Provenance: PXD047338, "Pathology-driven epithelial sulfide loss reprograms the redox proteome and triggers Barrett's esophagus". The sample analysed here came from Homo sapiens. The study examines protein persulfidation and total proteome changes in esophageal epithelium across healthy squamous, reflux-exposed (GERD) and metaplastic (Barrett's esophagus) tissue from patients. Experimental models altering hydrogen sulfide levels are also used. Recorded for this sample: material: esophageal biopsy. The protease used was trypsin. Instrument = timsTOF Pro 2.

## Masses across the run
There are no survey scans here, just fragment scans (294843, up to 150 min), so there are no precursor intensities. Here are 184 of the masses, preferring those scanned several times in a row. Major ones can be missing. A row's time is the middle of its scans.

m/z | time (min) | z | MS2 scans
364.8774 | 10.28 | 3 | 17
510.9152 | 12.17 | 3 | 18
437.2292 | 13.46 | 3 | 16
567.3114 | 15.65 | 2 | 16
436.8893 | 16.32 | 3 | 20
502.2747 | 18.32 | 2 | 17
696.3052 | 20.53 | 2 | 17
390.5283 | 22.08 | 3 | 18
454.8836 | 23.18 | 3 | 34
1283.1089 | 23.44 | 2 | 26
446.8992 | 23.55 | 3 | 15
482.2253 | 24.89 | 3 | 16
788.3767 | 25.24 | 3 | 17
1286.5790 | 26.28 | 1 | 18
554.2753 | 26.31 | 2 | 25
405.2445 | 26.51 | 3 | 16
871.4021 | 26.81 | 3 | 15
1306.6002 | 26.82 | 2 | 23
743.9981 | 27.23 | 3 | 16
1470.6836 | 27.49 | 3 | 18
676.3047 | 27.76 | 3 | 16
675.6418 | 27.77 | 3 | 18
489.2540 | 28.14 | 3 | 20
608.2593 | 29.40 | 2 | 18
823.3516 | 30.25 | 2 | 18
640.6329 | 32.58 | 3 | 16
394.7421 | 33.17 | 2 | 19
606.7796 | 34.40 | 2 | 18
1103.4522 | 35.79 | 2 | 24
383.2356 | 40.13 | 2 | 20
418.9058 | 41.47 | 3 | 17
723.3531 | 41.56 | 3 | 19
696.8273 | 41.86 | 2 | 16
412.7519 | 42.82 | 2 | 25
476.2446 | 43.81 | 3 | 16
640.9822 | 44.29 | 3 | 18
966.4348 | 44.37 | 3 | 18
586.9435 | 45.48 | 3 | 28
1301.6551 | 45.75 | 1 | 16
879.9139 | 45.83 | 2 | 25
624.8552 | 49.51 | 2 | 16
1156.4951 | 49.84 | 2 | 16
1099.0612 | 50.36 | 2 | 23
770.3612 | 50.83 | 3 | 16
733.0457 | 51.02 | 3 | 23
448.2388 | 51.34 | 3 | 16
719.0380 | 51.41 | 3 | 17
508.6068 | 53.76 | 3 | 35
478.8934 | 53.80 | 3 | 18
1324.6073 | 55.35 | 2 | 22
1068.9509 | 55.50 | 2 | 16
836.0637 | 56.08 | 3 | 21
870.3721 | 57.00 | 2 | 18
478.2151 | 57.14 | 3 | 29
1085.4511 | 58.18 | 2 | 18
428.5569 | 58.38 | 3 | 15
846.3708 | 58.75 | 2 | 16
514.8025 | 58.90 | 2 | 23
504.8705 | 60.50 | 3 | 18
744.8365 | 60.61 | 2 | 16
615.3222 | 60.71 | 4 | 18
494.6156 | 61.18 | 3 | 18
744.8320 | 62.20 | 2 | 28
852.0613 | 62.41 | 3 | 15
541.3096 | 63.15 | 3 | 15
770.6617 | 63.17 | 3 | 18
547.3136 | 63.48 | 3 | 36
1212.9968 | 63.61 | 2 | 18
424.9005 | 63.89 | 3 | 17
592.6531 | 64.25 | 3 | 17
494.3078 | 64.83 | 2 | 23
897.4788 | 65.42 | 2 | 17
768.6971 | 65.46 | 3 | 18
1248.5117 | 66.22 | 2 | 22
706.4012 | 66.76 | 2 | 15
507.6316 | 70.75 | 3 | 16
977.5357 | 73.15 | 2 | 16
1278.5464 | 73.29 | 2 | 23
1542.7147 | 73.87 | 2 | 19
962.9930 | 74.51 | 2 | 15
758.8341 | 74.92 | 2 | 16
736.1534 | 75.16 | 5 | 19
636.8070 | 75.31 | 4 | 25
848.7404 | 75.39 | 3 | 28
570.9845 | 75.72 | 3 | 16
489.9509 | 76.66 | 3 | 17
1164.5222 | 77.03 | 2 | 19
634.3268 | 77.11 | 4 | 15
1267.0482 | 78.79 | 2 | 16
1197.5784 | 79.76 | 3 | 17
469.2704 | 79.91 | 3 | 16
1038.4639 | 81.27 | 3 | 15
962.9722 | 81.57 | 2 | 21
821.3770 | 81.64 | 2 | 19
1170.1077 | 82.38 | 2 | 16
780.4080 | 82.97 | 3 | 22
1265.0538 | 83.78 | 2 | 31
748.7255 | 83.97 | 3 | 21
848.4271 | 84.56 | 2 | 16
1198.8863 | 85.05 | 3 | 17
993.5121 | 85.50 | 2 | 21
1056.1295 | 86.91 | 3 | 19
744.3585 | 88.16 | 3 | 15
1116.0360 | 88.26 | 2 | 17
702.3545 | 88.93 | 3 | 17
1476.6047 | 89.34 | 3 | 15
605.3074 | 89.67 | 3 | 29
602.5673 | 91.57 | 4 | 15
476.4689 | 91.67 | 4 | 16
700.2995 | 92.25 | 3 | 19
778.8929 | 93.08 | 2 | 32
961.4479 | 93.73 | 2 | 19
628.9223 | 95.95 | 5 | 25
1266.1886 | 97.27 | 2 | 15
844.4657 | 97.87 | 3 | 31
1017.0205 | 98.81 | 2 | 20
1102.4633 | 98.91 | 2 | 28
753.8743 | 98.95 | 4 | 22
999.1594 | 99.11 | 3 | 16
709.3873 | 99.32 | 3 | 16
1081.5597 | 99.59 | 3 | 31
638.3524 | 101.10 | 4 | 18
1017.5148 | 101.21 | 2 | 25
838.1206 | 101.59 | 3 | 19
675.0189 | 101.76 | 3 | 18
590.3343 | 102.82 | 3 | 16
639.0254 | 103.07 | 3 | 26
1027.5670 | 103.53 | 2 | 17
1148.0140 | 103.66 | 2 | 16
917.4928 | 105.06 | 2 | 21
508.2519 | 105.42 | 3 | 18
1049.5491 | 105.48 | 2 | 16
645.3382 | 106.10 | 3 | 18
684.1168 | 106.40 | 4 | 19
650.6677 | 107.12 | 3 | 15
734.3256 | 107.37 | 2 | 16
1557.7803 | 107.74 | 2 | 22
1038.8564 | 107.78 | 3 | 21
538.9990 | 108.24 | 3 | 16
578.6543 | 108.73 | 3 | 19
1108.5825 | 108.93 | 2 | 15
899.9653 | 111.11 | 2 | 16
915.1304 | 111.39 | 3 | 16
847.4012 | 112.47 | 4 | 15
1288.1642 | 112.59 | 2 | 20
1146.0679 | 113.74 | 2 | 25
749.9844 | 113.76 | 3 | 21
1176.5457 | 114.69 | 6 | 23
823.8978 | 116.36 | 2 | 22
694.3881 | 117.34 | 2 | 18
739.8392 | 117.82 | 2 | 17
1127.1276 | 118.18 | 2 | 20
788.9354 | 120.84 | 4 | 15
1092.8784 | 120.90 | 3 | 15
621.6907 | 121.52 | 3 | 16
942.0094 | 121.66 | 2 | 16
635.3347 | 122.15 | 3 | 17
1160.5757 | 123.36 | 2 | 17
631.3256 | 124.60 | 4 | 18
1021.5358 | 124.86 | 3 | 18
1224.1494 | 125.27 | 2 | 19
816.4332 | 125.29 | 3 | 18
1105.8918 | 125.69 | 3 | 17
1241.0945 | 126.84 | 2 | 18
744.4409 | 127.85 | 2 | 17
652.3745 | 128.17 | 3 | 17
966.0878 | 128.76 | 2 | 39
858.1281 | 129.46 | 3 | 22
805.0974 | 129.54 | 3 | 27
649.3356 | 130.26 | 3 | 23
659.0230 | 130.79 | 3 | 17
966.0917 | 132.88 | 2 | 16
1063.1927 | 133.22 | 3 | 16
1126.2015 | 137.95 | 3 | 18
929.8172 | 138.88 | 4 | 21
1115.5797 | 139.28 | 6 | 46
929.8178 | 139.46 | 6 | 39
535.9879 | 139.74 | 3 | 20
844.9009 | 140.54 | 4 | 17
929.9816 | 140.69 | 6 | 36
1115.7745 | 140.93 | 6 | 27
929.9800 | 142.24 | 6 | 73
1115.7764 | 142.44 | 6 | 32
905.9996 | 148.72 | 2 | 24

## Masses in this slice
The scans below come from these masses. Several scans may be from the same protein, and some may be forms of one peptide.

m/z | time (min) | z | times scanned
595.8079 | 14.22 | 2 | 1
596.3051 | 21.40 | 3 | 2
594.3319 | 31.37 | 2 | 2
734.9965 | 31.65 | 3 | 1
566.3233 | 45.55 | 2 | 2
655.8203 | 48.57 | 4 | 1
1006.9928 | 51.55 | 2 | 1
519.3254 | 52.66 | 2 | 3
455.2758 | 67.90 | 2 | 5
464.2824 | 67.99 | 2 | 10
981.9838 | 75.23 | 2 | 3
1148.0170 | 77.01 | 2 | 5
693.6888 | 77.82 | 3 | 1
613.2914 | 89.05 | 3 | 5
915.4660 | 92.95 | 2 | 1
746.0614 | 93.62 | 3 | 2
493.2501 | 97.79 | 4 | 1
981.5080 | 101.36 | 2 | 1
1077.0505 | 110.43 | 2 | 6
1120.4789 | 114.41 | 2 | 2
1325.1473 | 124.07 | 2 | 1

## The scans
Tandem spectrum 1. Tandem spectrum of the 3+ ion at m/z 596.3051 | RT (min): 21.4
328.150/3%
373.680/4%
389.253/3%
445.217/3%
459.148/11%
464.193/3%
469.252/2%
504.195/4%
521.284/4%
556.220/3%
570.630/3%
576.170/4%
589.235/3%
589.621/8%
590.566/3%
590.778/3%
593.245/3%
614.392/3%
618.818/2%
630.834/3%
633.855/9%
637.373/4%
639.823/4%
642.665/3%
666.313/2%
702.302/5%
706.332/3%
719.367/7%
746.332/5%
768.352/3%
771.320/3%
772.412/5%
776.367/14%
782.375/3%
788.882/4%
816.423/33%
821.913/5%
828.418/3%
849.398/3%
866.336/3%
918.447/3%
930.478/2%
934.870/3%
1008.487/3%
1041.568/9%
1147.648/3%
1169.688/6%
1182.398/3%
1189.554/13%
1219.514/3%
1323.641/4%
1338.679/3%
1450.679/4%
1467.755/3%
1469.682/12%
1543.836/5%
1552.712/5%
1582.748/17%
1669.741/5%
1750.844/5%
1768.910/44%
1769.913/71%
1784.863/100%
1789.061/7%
Interpreted peaks:
y3 +ITR: 389.253
y6 +SNE: 719.367
y7 +P: 816.423
y9 +PK: 1041.568
y9²⁺: 521.284
y11²⁺ +PK: 633.855
y13 +YN: 1543.836
y13²⁺: 772.412
b6: 746.332
b6²⁺: 373.680
Top hit: QDYNPKPKPSNEITR
Assignment confidence: 0.90

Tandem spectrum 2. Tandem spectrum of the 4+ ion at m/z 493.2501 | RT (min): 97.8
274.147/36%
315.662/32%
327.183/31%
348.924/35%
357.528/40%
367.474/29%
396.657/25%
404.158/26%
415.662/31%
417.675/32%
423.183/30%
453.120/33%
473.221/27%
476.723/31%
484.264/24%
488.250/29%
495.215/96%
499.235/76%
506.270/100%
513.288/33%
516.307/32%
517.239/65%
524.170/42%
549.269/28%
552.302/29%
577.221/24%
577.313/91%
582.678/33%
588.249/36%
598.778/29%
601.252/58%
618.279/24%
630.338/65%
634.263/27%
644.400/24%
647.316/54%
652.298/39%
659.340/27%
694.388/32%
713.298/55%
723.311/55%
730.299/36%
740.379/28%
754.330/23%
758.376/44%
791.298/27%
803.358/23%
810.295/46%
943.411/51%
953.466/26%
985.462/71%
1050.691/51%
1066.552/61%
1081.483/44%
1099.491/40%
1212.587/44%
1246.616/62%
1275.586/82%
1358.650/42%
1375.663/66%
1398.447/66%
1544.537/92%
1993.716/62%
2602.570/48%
Interpreted peaks:
y4: 506.270
y5 +A: 577.313
y6 +E[+23.9581]: 730.299
y8 +VN: 943.411
y10 +GV: 1099.491
y11 +I: 1212.587
b3 +QQM[+15.9949]: 404.158
b4 +I: 517.239
b5 +L: 630.338
b6 +Q: 758.376
y4-H2O: 488.250
y10-H2O: 1081.483
b4-H2O: 499.235
b6-H2O: 740.379
b12-H2O: 1375.663
Top hit: QQM[+15.9949]ILQIGVVNEAPFSR plus an aluminium ion in place of three protons (+23.958 Da), site not determined
Assignment confidence: 0.90

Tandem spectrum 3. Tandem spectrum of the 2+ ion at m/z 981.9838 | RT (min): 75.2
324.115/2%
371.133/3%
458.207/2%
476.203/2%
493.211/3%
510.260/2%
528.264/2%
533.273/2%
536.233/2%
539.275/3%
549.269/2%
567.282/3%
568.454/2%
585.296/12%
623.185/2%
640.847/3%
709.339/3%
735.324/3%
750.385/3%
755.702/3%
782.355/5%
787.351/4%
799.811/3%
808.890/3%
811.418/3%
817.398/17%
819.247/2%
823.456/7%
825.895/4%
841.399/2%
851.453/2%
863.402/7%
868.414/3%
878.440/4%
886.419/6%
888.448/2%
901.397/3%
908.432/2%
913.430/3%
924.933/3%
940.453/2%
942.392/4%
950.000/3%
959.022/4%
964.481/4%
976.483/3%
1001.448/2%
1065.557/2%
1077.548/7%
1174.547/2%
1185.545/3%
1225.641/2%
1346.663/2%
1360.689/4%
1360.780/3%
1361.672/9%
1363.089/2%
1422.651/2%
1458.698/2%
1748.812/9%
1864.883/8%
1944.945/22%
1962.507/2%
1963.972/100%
Interpreted peaks:
y8: 863.402
y9 +I: 976.483
y10 +T: 1077.548
y10²⁺: 539.275
y15²⁺: 817.398
y16 +D: 1748.812
b5: 528.264
b6 +G: 585.296
b7 +W[+15.9949]: 787.351
b8 +V: 886.419
b13: 1458.698
y12-H2O: 1360.689
y12-NH3: 1361.672
y13-H2O²⁺: 709.339
y15-NH3²⁺: 808.890
b5-H2O: 510.260
b6-H2O: 567.282
b8-H2O: 868.414
Top hit: LTDPTGW[+15.9949]VTIDENTGSIK
Assignment confidence: 0.90

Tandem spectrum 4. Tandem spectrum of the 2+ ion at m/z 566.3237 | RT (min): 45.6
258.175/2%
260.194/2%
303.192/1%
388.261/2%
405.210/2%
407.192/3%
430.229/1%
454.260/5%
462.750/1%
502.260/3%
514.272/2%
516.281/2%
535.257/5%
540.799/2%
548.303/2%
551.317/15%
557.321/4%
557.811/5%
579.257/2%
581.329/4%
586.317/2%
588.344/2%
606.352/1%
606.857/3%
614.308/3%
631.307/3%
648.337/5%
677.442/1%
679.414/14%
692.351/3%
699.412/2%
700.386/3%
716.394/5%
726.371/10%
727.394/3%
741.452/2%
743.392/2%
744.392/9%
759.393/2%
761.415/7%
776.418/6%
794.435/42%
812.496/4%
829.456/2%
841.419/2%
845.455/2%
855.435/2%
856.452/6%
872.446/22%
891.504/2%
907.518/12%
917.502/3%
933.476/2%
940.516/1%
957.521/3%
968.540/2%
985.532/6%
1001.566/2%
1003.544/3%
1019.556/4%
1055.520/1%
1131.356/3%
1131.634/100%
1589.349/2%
Interpreted peaks:
y2 +LK: 260.194
y3 +Q: 388.261
y4 +Y: 551.317
y5 +K: 679.414
y6 +D: 794.435
y7 +I: 907.518
y7²⁺: 454.260
b5: 581.329
b6 +Y: 744.392
b7 +Q: 872.446
b8 +L: 985.532
y6-H2O: 776.418
b6-H2O: 726.371
b7-NH3: 855.435
a6: 716.394
prec-H2O²⁺: 557.321
prec-NH3²⁺: 557.811
prec: 1131.634
int(YQL): 405.210
int(DKY): 407.192
Top hit: [-18.0106]-ELIDKYQLK
Assignment confidence: 0.70

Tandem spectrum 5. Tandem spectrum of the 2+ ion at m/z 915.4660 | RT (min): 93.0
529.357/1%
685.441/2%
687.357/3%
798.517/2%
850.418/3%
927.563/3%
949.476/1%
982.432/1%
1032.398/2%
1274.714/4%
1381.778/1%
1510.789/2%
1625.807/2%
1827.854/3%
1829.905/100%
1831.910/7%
Interpreted peaks:
y7: 685.441
y8 +L: 798.517
y9 +E: 927.563
y12 +YM[+31.9898]K: 1381.778
y13 +E: 1510.789
y14 +D: 1625.807
b8: 1032.398
prec: 1829.905
Top hit: GFDEYM[+31.9898]KELGVGIALR
Assignment confidence: 0.40

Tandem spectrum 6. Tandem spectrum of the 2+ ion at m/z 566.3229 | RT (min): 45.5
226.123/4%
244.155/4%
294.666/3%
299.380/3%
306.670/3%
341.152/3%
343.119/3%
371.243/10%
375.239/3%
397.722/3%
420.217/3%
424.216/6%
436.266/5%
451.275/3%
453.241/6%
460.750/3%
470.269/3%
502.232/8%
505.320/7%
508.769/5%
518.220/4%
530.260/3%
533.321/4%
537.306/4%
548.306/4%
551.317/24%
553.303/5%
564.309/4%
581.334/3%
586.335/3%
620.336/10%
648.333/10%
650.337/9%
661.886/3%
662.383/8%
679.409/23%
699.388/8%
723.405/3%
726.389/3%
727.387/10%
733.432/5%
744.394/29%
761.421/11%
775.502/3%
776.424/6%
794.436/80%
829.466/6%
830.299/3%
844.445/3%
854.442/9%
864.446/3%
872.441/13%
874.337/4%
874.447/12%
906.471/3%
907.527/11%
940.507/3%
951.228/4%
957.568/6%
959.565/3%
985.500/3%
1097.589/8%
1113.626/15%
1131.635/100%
Interpreted peaks:
y4: 551.317
y5 +K: 679.409
y6 +D: 794.436
y6²⁺: 397.722
y7 +I: 907.527
b4: 453.241
b5 +K: 581.334
b6 +Y: 744.394
b7 +Q: 872.441
y5-NH3: 662.383
y6-H2O: 776.424
b5-NH3: 564.309
b6-H2O: 726.389
b7-H2O: 854.442
prec: 1131.635
Top hit: [-18.0106]-ELIDKYQLK
Assignment confidence: 0.70

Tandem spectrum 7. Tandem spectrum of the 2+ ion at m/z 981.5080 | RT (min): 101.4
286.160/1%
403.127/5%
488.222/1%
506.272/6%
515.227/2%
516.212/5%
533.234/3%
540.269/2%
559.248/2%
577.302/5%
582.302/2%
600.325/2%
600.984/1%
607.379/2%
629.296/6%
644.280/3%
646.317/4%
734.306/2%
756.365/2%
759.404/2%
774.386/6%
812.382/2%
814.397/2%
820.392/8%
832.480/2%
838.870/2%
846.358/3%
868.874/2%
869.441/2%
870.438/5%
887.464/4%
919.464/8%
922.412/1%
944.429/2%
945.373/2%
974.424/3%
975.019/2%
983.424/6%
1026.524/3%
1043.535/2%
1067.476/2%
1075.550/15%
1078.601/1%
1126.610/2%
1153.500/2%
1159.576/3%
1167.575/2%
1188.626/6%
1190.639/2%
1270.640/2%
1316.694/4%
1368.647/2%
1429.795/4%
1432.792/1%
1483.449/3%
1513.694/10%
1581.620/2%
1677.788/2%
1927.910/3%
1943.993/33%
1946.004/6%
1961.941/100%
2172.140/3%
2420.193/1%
Interpreted peaks:
y4: 506.272
y5 +A: 577.302
y7 +NE: 820.392
y8 +V: 919.464
y10 +GV: 1075.550
y11 +I: 1188.626
y12 +Q: 1316.694
y13 +L: 1429.795
b4: 533.234
b5 +L: 646.317
b6 +Q: 774.386
b7 +I: 887.464
b9 +GV: 1043.535
b3-NH3: 403.127
b4-H2O: 515.227
b4-NH3: 516.212
b5-NH3: 629.296
b6-H2O: 756.365
b7-H2O: 869.441
b7-NH3: 870.438
b9-NH3: 1026.524
Top hit: QQM[+31.9898]ILQIGVVNEAPFSR
Assignment confidence: 0.85

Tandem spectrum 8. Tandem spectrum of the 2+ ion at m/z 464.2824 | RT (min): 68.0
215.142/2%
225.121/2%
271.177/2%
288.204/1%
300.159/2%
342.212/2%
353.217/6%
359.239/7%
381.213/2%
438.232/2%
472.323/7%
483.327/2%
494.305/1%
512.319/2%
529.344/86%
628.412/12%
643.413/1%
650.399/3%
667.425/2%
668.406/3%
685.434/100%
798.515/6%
Interpreted peaks:
y2 +LR: 288.204
y3 +A: 359.239
y4 +I: 472.323
y5 +G: 529.344
y6 +V: 628.412
y7 +G: 685.434
y8 +L: 798.515
y2-NH3: 271.177
y3-NH3: 342.212
y5-NH3: 512.319
y7-NH3: 668.406
b2-H2O: 225.121
b4-H2O: 381.213
b5-H2O: 438.232
Top hit: ELGVGIALR
Assignment confidence: 0.99

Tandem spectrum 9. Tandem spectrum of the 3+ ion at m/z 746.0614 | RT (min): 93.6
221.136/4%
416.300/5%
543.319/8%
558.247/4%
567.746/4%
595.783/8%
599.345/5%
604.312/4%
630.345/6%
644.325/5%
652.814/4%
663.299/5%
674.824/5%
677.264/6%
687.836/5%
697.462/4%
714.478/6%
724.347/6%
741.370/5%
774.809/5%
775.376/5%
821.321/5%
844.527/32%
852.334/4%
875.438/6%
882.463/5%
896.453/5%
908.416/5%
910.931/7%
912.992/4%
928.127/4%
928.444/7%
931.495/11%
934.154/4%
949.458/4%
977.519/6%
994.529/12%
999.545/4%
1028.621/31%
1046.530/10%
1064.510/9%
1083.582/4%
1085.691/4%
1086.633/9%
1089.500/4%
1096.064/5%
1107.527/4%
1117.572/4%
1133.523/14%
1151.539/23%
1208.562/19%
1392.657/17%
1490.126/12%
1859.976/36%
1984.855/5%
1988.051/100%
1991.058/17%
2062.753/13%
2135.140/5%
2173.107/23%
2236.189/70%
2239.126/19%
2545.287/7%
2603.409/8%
Interpreted peaks:
y8: 844.527
y10 +PS: 1028.621
y11²⁺ +G: 543.319
y18: 1859.976
y20 +GA: 1988.051
y20²⁺: 994.529
y21 +F: 2135.140
b10: 1064.510
b11 +S: 1151.539
b12 +G: 1208.562
b14 +PS: 1392.657
b11-H2O: 1133.523
b12-H2O²⁺: 595.783
Top hit: TFGAPRPYSSSGPSPFALAVVK
Assignment confidence: 0.90

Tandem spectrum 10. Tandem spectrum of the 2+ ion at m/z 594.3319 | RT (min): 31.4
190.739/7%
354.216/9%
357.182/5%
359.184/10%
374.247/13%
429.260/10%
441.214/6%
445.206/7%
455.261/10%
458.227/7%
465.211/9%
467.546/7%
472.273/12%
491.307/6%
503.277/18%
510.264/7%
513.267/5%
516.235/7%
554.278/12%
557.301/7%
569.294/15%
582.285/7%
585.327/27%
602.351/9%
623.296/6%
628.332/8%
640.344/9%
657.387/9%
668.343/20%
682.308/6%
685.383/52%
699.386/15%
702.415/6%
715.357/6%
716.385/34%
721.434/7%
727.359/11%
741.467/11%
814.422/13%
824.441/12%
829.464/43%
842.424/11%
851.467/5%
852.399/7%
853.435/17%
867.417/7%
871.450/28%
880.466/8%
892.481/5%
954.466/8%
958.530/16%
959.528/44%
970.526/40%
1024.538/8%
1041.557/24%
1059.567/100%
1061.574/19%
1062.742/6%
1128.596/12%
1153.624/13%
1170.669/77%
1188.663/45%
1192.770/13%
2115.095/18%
Interpreted peaks:
y4: 374.247
y5 +E: 503.277
y6 +V: 602.351
y7 +N: 716.385
y8 +I: 829.464
y9 +E: 958.530
y10 +T: 1059.567
b4: 472.273
b6 +NV: 685.383
b7 +E: 814.422
b8 +G: 871.450
b9 +V: 970.526
b10 +A: 1041.557
b5-NH3: 569.294
b8-H2O: 853.435
b10-NH3: 1024.538
a6: 657.387
prec-H2O²⁺: 585.327
int(TEIN): 458.227
Top hit: KTEINVEGVAK
Assignment confidence: 0.99

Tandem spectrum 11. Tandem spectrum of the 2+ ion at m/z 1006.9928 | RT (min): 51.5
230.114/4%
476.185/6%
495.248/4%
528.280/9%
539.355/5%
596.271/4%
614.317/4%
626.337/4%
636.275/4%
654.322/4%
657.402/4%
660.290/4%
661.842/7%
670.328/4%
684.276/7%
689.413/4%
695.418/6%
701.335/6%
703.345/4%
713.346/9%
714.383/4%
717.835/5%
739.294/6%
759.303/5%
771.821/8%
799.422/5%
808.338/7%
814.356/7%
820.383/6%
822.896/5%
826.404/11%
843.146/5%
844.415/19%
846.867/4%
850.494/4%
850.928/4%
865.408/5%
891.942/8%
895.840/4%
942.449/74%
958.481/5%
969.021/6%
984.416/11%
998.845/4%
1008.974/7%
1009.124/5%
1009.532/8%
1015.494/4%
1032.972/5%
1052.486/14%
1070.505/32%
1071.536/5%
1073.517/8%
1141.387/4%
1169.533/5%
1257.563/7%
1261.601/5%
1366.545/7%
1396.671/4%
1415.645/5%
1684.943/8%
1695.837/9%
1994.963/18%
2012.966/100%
Interpreted peaks:
y9: 942.449
y10 +Q: 1070.505
y17: 1695.837
y18²⁺ +S: 891.942
b7: 660.290
b9 +AL: 844.415
b11 +VQ: 1071.536
y10-H2O: 1052.486
b9-H2O: 826.404
prec: 2012.966
int(ASA): 230.114
Top hit: TESPSASALVQPPANTEEGK
Assignment confidence: 0.90

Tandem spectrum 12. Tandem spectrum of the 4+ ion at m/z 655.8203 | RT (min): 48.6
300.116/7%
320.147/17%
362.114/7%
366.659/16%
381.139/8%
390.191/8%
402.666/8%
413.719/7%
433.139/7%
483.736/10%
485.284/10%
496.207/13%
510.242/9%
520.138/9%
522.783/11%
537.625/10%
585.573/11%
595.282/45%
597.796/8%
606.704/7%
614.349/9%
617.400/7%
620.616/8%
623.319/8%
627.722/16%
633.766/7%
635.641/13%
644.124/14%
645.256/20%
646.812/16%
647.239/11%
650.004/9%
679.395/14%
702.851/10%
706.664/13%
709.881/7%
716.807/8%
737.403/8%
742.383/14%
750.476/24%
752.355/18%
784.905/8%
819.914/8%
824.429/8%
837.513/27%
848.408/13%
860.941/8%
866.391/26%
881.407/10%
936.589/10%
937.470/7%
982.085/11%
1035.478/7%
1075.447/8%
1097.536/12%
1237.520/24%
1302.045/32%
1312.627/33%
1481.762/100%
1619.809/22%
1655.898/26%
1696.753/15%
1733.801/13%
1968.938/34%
Interpreted peaks:
y7: 750.476
y8 +S: 837.513
y9 +V: 936.589
y14: 1481.762
y15²⁺ +S: 784.905
b4: 496.207
b5 +V: 595.282
b7²⁺ +PS: 390.191
b8 +S: 866.391
y16-NH3²⁺: 819.914
b10-NH3: 1035.478
int(SPD): 300.116
int(PDDAM[+15.9949]V): 645.256
Top hit: TEHQVPSSVSSPDDAM[+15.9949]VSPLKPAPK
Assignment confidence: 0.90

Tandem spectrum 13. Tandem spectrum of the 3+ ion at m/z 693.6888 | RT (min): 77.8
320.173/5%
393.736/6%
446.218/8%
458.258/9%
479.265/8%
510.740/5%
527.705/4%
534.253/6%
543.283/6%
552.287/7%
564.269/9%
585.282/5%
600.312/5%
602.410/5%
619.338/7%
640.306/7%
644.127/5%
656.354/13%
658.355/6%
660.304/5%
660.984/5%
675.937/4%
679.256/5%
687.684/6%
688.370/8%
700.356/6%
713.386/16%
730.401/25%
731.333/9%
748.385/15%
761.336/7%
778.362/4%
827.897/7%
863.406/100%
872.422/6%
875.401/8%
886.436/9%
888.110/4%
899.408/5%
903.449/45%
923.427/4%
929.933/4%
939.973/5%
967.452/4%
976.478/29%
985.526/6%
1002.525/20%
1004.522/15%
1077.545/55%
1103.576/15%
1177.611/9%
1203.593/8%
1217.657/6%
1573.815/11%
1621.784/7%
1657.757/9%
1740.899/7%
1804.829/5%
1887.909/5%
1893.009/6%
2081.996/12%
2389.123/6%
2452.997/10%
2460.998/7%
Compared with scan 3, this peptide measures about 116.09 Da heavier. Recurring here: scan 3's y8, y9 and y10. Moved by the same mass: scan 3's b7 to 903.449 (b8 here), b8 to 1002.525 (b9 here).
Interpreted peaks:
y6: 619.338
y7 +E: 748.385
y8 +D: 863.406
y9 +I: 976.478
y10 +T: 1077.545
y15: 1621.784
b4: 458.258
b6 +PT: 656.354
b7 +G: 713.386
b8 +W[+3.9949]: 903.449
b9 +V: 1002.525
b10 +T: 1103.576
b10²⁺: 552.287
y18-NH3²⁺: 967.452
b6-NH3²⁺: 320.173
b8-NH3: 886.436
b10-H2O²⁺: 543.283
b11-NH3²⁺: 600.312
prec-H2O³⁺: 687.684
Top hit: KLTDPTGW[+3.9949]VTIDENTGSIK
Assignment confidence: 0.90

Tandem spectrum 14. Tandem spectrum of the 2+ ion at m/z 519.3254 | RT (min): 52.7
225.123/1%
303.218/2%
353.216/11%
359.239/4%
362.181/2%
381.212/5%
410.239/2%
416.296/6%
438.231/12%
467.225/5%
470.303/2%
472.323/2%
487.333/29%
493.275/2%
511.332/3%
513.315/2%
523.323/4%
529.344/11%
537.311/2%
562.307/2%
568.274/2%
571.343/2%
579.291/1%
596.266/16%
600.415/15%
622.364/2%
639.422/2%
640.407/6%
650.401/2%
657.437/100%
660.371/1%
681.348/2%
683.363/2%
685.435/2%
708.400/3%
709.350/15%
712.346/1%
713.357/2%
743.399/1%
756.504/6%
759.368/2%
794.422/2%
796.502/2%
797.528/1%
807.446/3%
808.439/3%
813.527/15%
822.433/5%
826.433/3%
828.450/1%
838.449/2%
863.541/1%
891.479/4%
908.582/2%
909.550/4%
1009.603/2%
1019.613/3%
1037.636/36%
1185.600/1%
Interpreted peaks:
y2 +RK: 303.218
y3 +L: 416.296
y4 +A: 487.333
y5 +I: 600.415
y6 +G: 657.437
y7 +V: 756.504
y8 +G: 813.527
b2 +[-18.0106]-EL: 225.123
b4 +GV: 381.212
b5 +G: 438.231
y4-NH3: 470.303
y6-NH3: 640.407
y8-NH3: 796.502
a4: 353.216
a5: 410.239
prec: 1037.636
Top hit: [-18.0106]-ELGVGIALRK
Assignment confidence: 0.75

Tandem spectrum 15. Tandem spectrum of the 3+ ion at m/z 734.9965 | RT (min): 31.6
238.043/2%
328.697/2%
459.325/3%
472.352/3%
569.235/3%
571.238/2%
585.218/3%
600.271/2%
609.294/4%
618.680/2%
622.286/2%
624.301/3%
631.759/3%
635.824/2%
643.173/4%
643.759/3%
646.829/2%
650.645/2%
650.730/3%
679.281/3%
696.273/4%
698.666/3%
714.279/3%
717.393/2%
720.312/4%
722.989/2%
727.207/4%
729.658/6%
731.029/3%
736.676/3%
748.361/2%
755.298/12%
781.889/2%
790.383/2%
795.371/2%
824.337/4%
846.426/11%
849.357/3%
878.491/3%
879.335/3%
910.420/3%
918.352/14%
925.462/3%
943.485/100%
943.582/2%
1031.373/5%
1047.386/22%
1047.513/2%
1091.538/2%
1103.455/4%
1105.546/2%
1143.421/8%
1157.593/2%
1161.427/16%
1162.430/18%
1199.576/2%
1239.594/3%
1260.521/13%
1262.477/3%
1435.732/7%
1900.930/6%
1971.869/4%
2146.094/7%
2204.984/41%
Interpreted peaks:
y6: 717.393
y7 +E: 846.426
y8 +P: 943.485
b7: 755.298
b8 +Y: 918.352
b9 +E: 1047.386
b10 +N: 1161.427
b11 +V: 1260.521
b12²⁺ +P: 679.281
y8-H2O: 925.462
b10-H2O: 1143.421
b10 M+1: 1162.430
Top hit: SSEHENAYENVPEEEGKVR
Assignment confidence: 0.90

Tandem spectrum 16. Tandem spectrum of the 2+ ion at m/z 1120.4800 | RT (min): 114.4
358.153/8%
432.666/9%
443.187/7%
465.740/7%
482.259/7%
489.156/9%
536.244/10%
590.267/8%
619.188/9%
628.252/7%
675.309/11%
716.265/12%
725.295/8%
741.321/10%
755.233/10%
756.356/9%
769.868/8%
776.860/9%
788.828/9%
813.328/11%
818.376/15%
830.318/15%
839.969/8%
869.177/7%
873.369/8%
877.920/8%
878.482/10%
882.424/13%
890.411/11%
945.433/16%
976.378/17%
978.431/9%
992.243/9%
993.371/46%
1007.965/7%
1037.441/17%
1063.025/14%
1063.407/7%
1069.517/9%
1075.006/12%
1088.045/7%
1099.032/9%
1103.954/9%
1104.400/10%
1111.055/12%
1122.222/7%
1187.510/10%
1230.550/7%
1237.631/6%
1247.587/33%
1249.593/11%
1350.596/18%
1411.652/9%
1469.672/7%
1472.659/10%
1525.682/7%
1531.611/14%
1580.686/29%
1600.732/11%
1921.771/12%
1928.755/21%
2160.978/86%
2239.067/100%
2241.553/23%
Interpreted peaks:
y8: 1037.441
y10 +PI: 1247.587
b6: 716.265
b7 +N: 830.318
b8 +Y: 993.371
b11 +PIF: 1350.596
b13 +TE: 1580.686
Top hit: IEDENDNYPIFTEETYTF
Assignment confidence: 0.90

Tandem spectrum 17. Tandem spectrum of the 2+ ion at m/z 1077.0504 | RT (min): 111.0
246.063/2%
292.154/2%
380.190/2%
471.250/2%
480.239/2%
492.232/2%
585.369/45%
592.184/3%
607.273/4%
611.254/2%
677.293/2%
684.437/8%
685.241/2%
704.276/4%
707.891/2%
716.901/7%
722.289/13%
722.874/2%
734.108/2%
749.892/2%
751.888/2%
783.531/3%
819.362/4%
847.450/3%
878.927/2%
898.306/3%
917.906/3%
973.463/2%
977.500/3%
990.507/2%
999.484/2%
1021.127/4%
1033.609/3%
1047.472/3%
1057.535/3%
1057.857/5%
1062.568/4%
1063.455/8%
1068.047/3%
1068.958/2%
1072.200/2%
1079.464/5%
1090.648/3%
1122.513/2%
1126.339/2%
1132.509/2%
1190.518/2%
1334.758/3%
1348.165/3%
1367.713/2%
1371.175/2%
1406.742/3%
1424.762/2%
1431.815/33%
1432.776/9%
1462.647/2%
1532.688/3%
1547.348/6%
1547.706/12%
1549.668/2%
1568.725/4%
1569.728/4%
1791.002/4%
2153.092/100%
Interpreted peaks:
y5: 585.369
y6 +V: 684.437
y9 +SYV: 1033.609
y12 +PFG: 1334.758
y13 +P: 1431.815
b5: 607.273
b6 +D: 722.289
b7 +P: 819.362
b9 +PF: 1063.455
b14: 1568.725
y13-NH3²⁺: 707.891
b6-H2O: 704.276
b11-NH3: 1190.518
prec-H2O²⁺: 1068.047
prec: 2153.092
b14 M+1: 1569.728
Top hit: LSYQN[+0.9840]DPPFGSYVVPITVR
Assignment confidence: 0.70
Close rivals: LSYQ[+0.9840]NDPPFGSYVVPITVR (0.10)

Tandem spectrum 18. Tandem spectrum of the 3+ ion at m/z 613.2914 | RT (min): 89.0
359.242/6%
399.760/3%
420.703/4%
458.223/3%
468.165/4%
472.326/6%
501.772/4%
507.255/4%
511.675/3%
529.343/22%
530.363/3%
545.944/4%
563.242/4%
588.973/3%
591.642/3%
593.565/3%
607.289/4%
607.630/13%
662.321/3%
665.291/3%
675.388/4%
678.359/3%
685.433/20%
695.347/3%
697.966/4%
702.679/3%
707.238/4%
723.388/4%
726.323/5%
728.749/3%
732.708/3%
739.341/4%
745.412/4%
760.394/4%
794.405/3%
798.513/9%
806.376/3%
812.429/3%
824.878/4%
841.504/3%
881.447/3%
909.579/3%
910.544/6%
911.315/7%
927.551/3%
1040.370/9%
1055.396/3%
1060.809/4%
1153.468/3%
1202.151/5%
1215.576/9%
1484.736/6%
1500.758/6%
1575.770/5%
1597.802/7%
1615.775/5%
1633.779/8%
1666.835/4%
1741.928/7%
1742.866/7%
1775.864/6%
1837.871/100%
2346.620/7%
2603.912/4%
Interpreted peaks:
y3 +ALR: 359.242
y4 +I: 472.326
y5 +G: 529.343
y7 +GV: 685.433
y8 +L: 798.513
y8²⁺: 399.760
y9 +E: 927.551
y14: 1633.779
b7: 911.315
b8 +E: 1040.370
b9 +L: 1153.468
y9-NH3: 910.544
y14-H2O: 1615.775
b8-H2O²⁺: 511.675
prec-H2O³⁺: 607.289
prec-NH3³⁺: 607.630
prec: 1837.871
Top hit: GFDEYM[+15.9949]KELGVGIALR, carrying an aluminium ion in place of three protons (+23.958 Da) at an undetermined site
Assignment confidence: 0.40

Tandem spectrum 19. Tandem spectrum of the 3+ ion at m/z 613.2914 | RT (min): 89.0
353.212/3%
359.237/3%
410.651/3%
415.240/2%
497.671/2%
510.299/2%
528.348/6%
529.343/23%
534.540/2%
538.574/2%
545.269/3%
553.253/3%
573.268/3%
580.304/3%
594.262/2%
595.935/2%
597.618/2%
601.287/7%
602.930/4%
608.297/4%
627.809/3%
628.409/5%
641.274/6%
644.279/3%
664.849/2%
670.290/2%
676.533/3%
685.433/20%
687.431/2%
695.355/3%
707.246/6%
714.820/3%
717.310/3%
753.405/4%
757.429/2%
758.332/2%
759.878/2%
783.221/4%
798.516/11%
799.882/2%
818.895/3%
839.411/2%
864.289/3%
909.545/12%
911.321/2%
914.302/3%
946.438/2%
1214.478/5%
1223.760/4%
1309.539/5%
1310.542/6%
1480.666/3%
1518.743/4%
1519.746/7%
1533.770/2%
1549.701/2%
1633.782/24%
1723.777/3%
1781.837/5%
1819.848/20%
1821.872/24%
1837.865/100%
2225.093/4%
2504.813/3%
Relative to scan 8, the neutral mass is about 910.30 Da heavier. Shared peaks include scan 8's y3, y5, y6, y7 and y8.
Interpreted peaks:
y3 +ALR: 359.237
y5 +GI: 529.343
y6 +V: 628.409
y7 +G: 685.433
y8 +L: 798.516
y13: 1518.743
y13²⁺: 759.878
y14 +D: 1633.782
b6: 783.221
b7 +K: 911.321
b11: 1309.539
y9-H2O: 909.545
prec: 1837.865
b11 M+1: 1310.542
y13 M+1: 1519.746
Top hit: GFDEYM[+15.9949]KELGVGIALR with an aluminium ion in place of three protons (+23.958 Da); the site is not settled
Assignment confidence: 0.90

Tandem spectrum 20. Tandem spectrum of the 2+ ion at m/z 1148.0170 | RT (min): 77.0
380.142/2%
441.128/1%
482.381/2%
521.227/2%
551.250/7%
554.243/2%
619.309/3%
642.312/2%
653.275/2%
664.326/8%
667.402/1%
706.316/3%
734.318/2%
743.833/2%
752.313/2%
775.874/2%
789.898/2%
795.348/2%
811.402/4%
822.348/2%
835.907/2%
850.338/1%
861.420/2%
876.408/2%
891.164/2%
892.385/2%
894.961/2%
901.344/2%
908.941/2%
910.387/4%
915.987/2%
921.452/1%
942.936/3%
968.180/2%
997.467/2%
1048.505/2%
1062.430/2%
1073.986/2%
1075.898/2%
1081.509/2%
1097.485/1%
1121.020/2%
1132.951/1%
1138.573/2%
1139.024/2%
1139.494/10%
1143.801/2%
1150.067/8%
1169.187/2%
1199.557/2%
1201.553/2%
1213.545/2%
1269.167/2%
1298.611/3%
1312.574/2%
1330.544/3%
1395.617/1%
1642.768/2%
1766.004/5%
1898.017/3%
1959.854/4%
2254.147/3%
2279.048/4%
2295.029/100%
Interpreted peaks:
y4: 551.250
y5 +I: 664.326
y6 +F: 811.402
y10: 1199.557
y11 +V: 1298.611
y15: 1642.768
b3 +YTD: 380.142
b6 +VSS: 653.275
b8 +AA: 795.348
b9 +D: 910.387
b13: 1312.574
b7-H2O: 706.316
b9-H2O: 892.385
b14-H2O: 1395.617
prec-H2O²⁺: 1139.024
prec-NH3²⁺: 1139.494
prec: 2295.029
Top hit: YTDVSSAADSVESTAFIM[+15.9949]EQK
Assignment confidence: 0.99

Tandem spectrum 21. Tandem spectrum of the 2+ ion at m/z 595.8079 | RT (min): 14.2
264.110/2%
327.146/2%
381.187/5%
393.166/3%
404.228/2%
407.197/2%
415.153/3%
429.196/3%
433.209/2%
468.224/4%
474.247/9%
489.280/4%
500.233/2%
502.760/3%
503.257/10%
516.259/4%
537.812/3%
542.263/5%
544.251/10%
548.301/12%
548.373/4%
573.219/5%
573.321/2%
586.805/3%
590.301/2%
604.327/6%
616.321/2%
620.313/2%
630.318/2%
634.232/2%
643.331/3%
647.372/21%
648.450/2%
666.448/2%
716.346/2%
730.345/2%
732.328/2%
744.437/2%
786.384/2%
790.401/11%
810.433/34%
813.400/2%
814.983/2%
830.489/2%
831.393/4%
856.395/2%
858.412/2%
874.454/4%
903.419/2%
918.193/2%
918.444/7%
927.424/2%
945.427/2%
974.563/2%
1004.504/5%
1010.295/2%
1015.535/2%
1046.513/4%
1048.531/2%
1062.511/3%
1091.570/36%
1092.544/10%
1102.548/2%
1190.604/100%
Interpreted peaks:
y6: 548.301
y7 +V: 647.372
y8 +Y: 810.433
y9²⁺ +H: 474.247
y10 +G: 1004.504
y10²⁺: 502.760
b4: 381.187
b5 +Y: 544.251
b8 +VTS: 831.393
b8-H2O: 813.400
b8-H2O²⁺: 407.197
prec-H2O²⁺: 586.805
Top hit: VSGHYVTSAAAK
Assignment confidence: 0.99

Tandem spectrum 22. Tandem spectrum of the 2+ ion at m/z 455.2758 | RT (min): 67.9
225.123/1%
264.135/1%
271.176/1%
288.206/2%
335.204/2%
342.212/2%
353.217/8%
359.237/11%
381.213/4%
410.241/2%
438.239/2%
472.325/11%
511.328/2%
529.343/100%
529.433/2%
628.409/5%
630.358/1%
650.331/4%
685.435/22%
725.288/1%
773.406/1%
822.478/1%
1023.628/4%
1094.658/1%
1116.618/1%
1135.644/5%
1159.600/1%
Compared with scan 8, the neutral mass is about 18.01 Da lighter. The peaks in common include that scan's y2, y3, y4, y5, y6 and y7.
Interpreted peaks:
y2 +LR: 288.206
y3 +A: 359.237
y4 +I: 472.325
y5 +G: 529.343
y6 +V: 628.409
y7 +G: 685.435
b2 +[-18.0106]-EL: 225.123
b4 +GV: 381.213
b5 +G: 438.239
y2-NH3: 271.176
y3-NH3: 342.212
b3-H2O: 264.135
a4: 353.217
a5: 410.241
Top hit: [-18.0106]-ELGVGIALR
Assignment confidence: 0.70

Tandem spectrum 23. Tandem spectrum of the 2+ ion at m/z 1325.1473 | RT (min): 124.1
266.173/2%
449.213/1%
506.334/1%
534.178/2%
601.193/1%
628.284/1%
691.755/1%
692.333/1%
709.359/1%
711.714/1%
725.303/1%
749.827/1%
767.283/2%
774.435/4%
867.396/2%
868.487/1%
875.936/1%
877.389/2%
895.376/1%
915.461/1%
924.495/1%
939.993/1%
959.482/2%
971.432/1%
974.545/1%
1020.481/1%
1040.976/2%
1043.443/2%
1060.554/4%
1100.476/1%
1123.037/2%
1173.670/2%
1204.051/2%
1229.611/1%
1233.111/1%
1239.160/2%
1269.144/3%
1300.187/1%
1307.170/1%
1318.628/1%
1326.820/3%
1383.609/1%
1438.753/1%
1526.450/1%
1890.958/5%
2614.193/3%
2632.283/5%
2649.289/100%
Interpreted peaks: no assignments
Top hit: unassigned

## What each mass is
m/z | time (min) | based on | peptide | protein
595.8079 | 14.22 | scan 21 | VSGHYVTSAAAK | COBLL1
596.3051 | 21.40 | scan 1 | QDYNPKPKPSNEITR | COBLL1
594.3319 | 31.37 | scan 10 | KTEINVEGVAK | COBLL1
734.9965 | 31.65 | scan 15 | SSEHENAYENVPEEEGKVR | PDZK1IP1
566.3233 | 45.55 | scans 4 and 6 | [-18.0106]-ELIDKYQLK (uncertain) | DSC2, if the peptide is right
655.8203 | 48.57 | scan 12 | TEHQVPSSVSSPDDAM[+15.9949]VSPLKPAPK | COBLL1
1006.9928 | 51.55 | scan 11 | TESPSASALVQPPANTEEGK | COBLL1
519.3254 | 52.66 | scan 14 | [-18.0106]-ELGVGIALRK (uncertain) | FABP5, if the peptide is right
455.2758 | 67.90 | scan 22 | [-18.0106]-ELGVGIALR (uncertain) | FABP5, if the peptide is right
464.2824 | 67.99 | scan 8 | ELGVGIALR | FABP5
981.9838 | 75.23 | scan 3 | LTDPTGW[+15.9949]VTIDENTGSIK | DSC2
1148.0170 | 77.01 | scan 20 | YTDVSSAADSVESTAFIM[+15.9949]EQK | COBLL1
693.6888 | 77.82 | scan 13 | KLTDPTGW[+3.9949]VTIDENTGSIK | DSC2
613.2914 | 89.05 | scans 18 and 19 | GFDEYM[+15.9949]KELGVGIALR, carrying an aluminium ion in place of three protons (+23.958 Da) at an undetermined site | FABP5
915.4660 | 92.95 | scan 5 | GFDEYM[+31.9898]KELGVGIALR (only a guess) | FABP5, if the peptide is right
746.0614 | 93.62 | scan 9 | TFGAPRPYSSSGPSPFALAVVK | COBLL1
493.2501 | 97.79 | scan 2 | QQM[+15.9949]ILQIGVVNEAPFSR with an aluminium ion in place of three protons (+23.958 Da) (unlocalised) | DSC2
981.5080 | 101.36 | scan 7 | QQM[+31.9898]ILQIGVVNEAPFSR | DSC2
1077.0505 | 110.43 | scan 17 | LSYQN[+0.9840]DPPFGSYVVPITVR (uncertain) | DSC2, if the peptide is right
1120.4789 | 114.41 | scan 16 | IEDENDNYPIFTEETYTF | DSC2
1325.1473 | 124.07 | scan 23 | unassigned | -

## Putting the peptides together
- Scans 1, 9, 10, 11, 12, 20 and 21: 7 peptides of Cordon-bleu protein-like 1 (COBLL1, Q53SF7). These scans cover residues 30-50, 541-551, 709-723, 804-828, 875-886, 973-994 and 1004-1023 of its 1128 residues.
- Scans 2, 3, 7, 13 and 16: 4 peptides of Desmocollin-2 (DSC2, Q02487). These scans cover residues 233-250, 429-445 and 510-528 of its 901 residues. Scans 4, 6 and 17 may belong here too.
- Scans 8 and 19: 2 peptides of Fatty acid-binding protein 5 (FABP5, Q01469). These scans cover residues 18-33 of its 135 residues. Scans 5, 14, 18 and 22 may belong here too.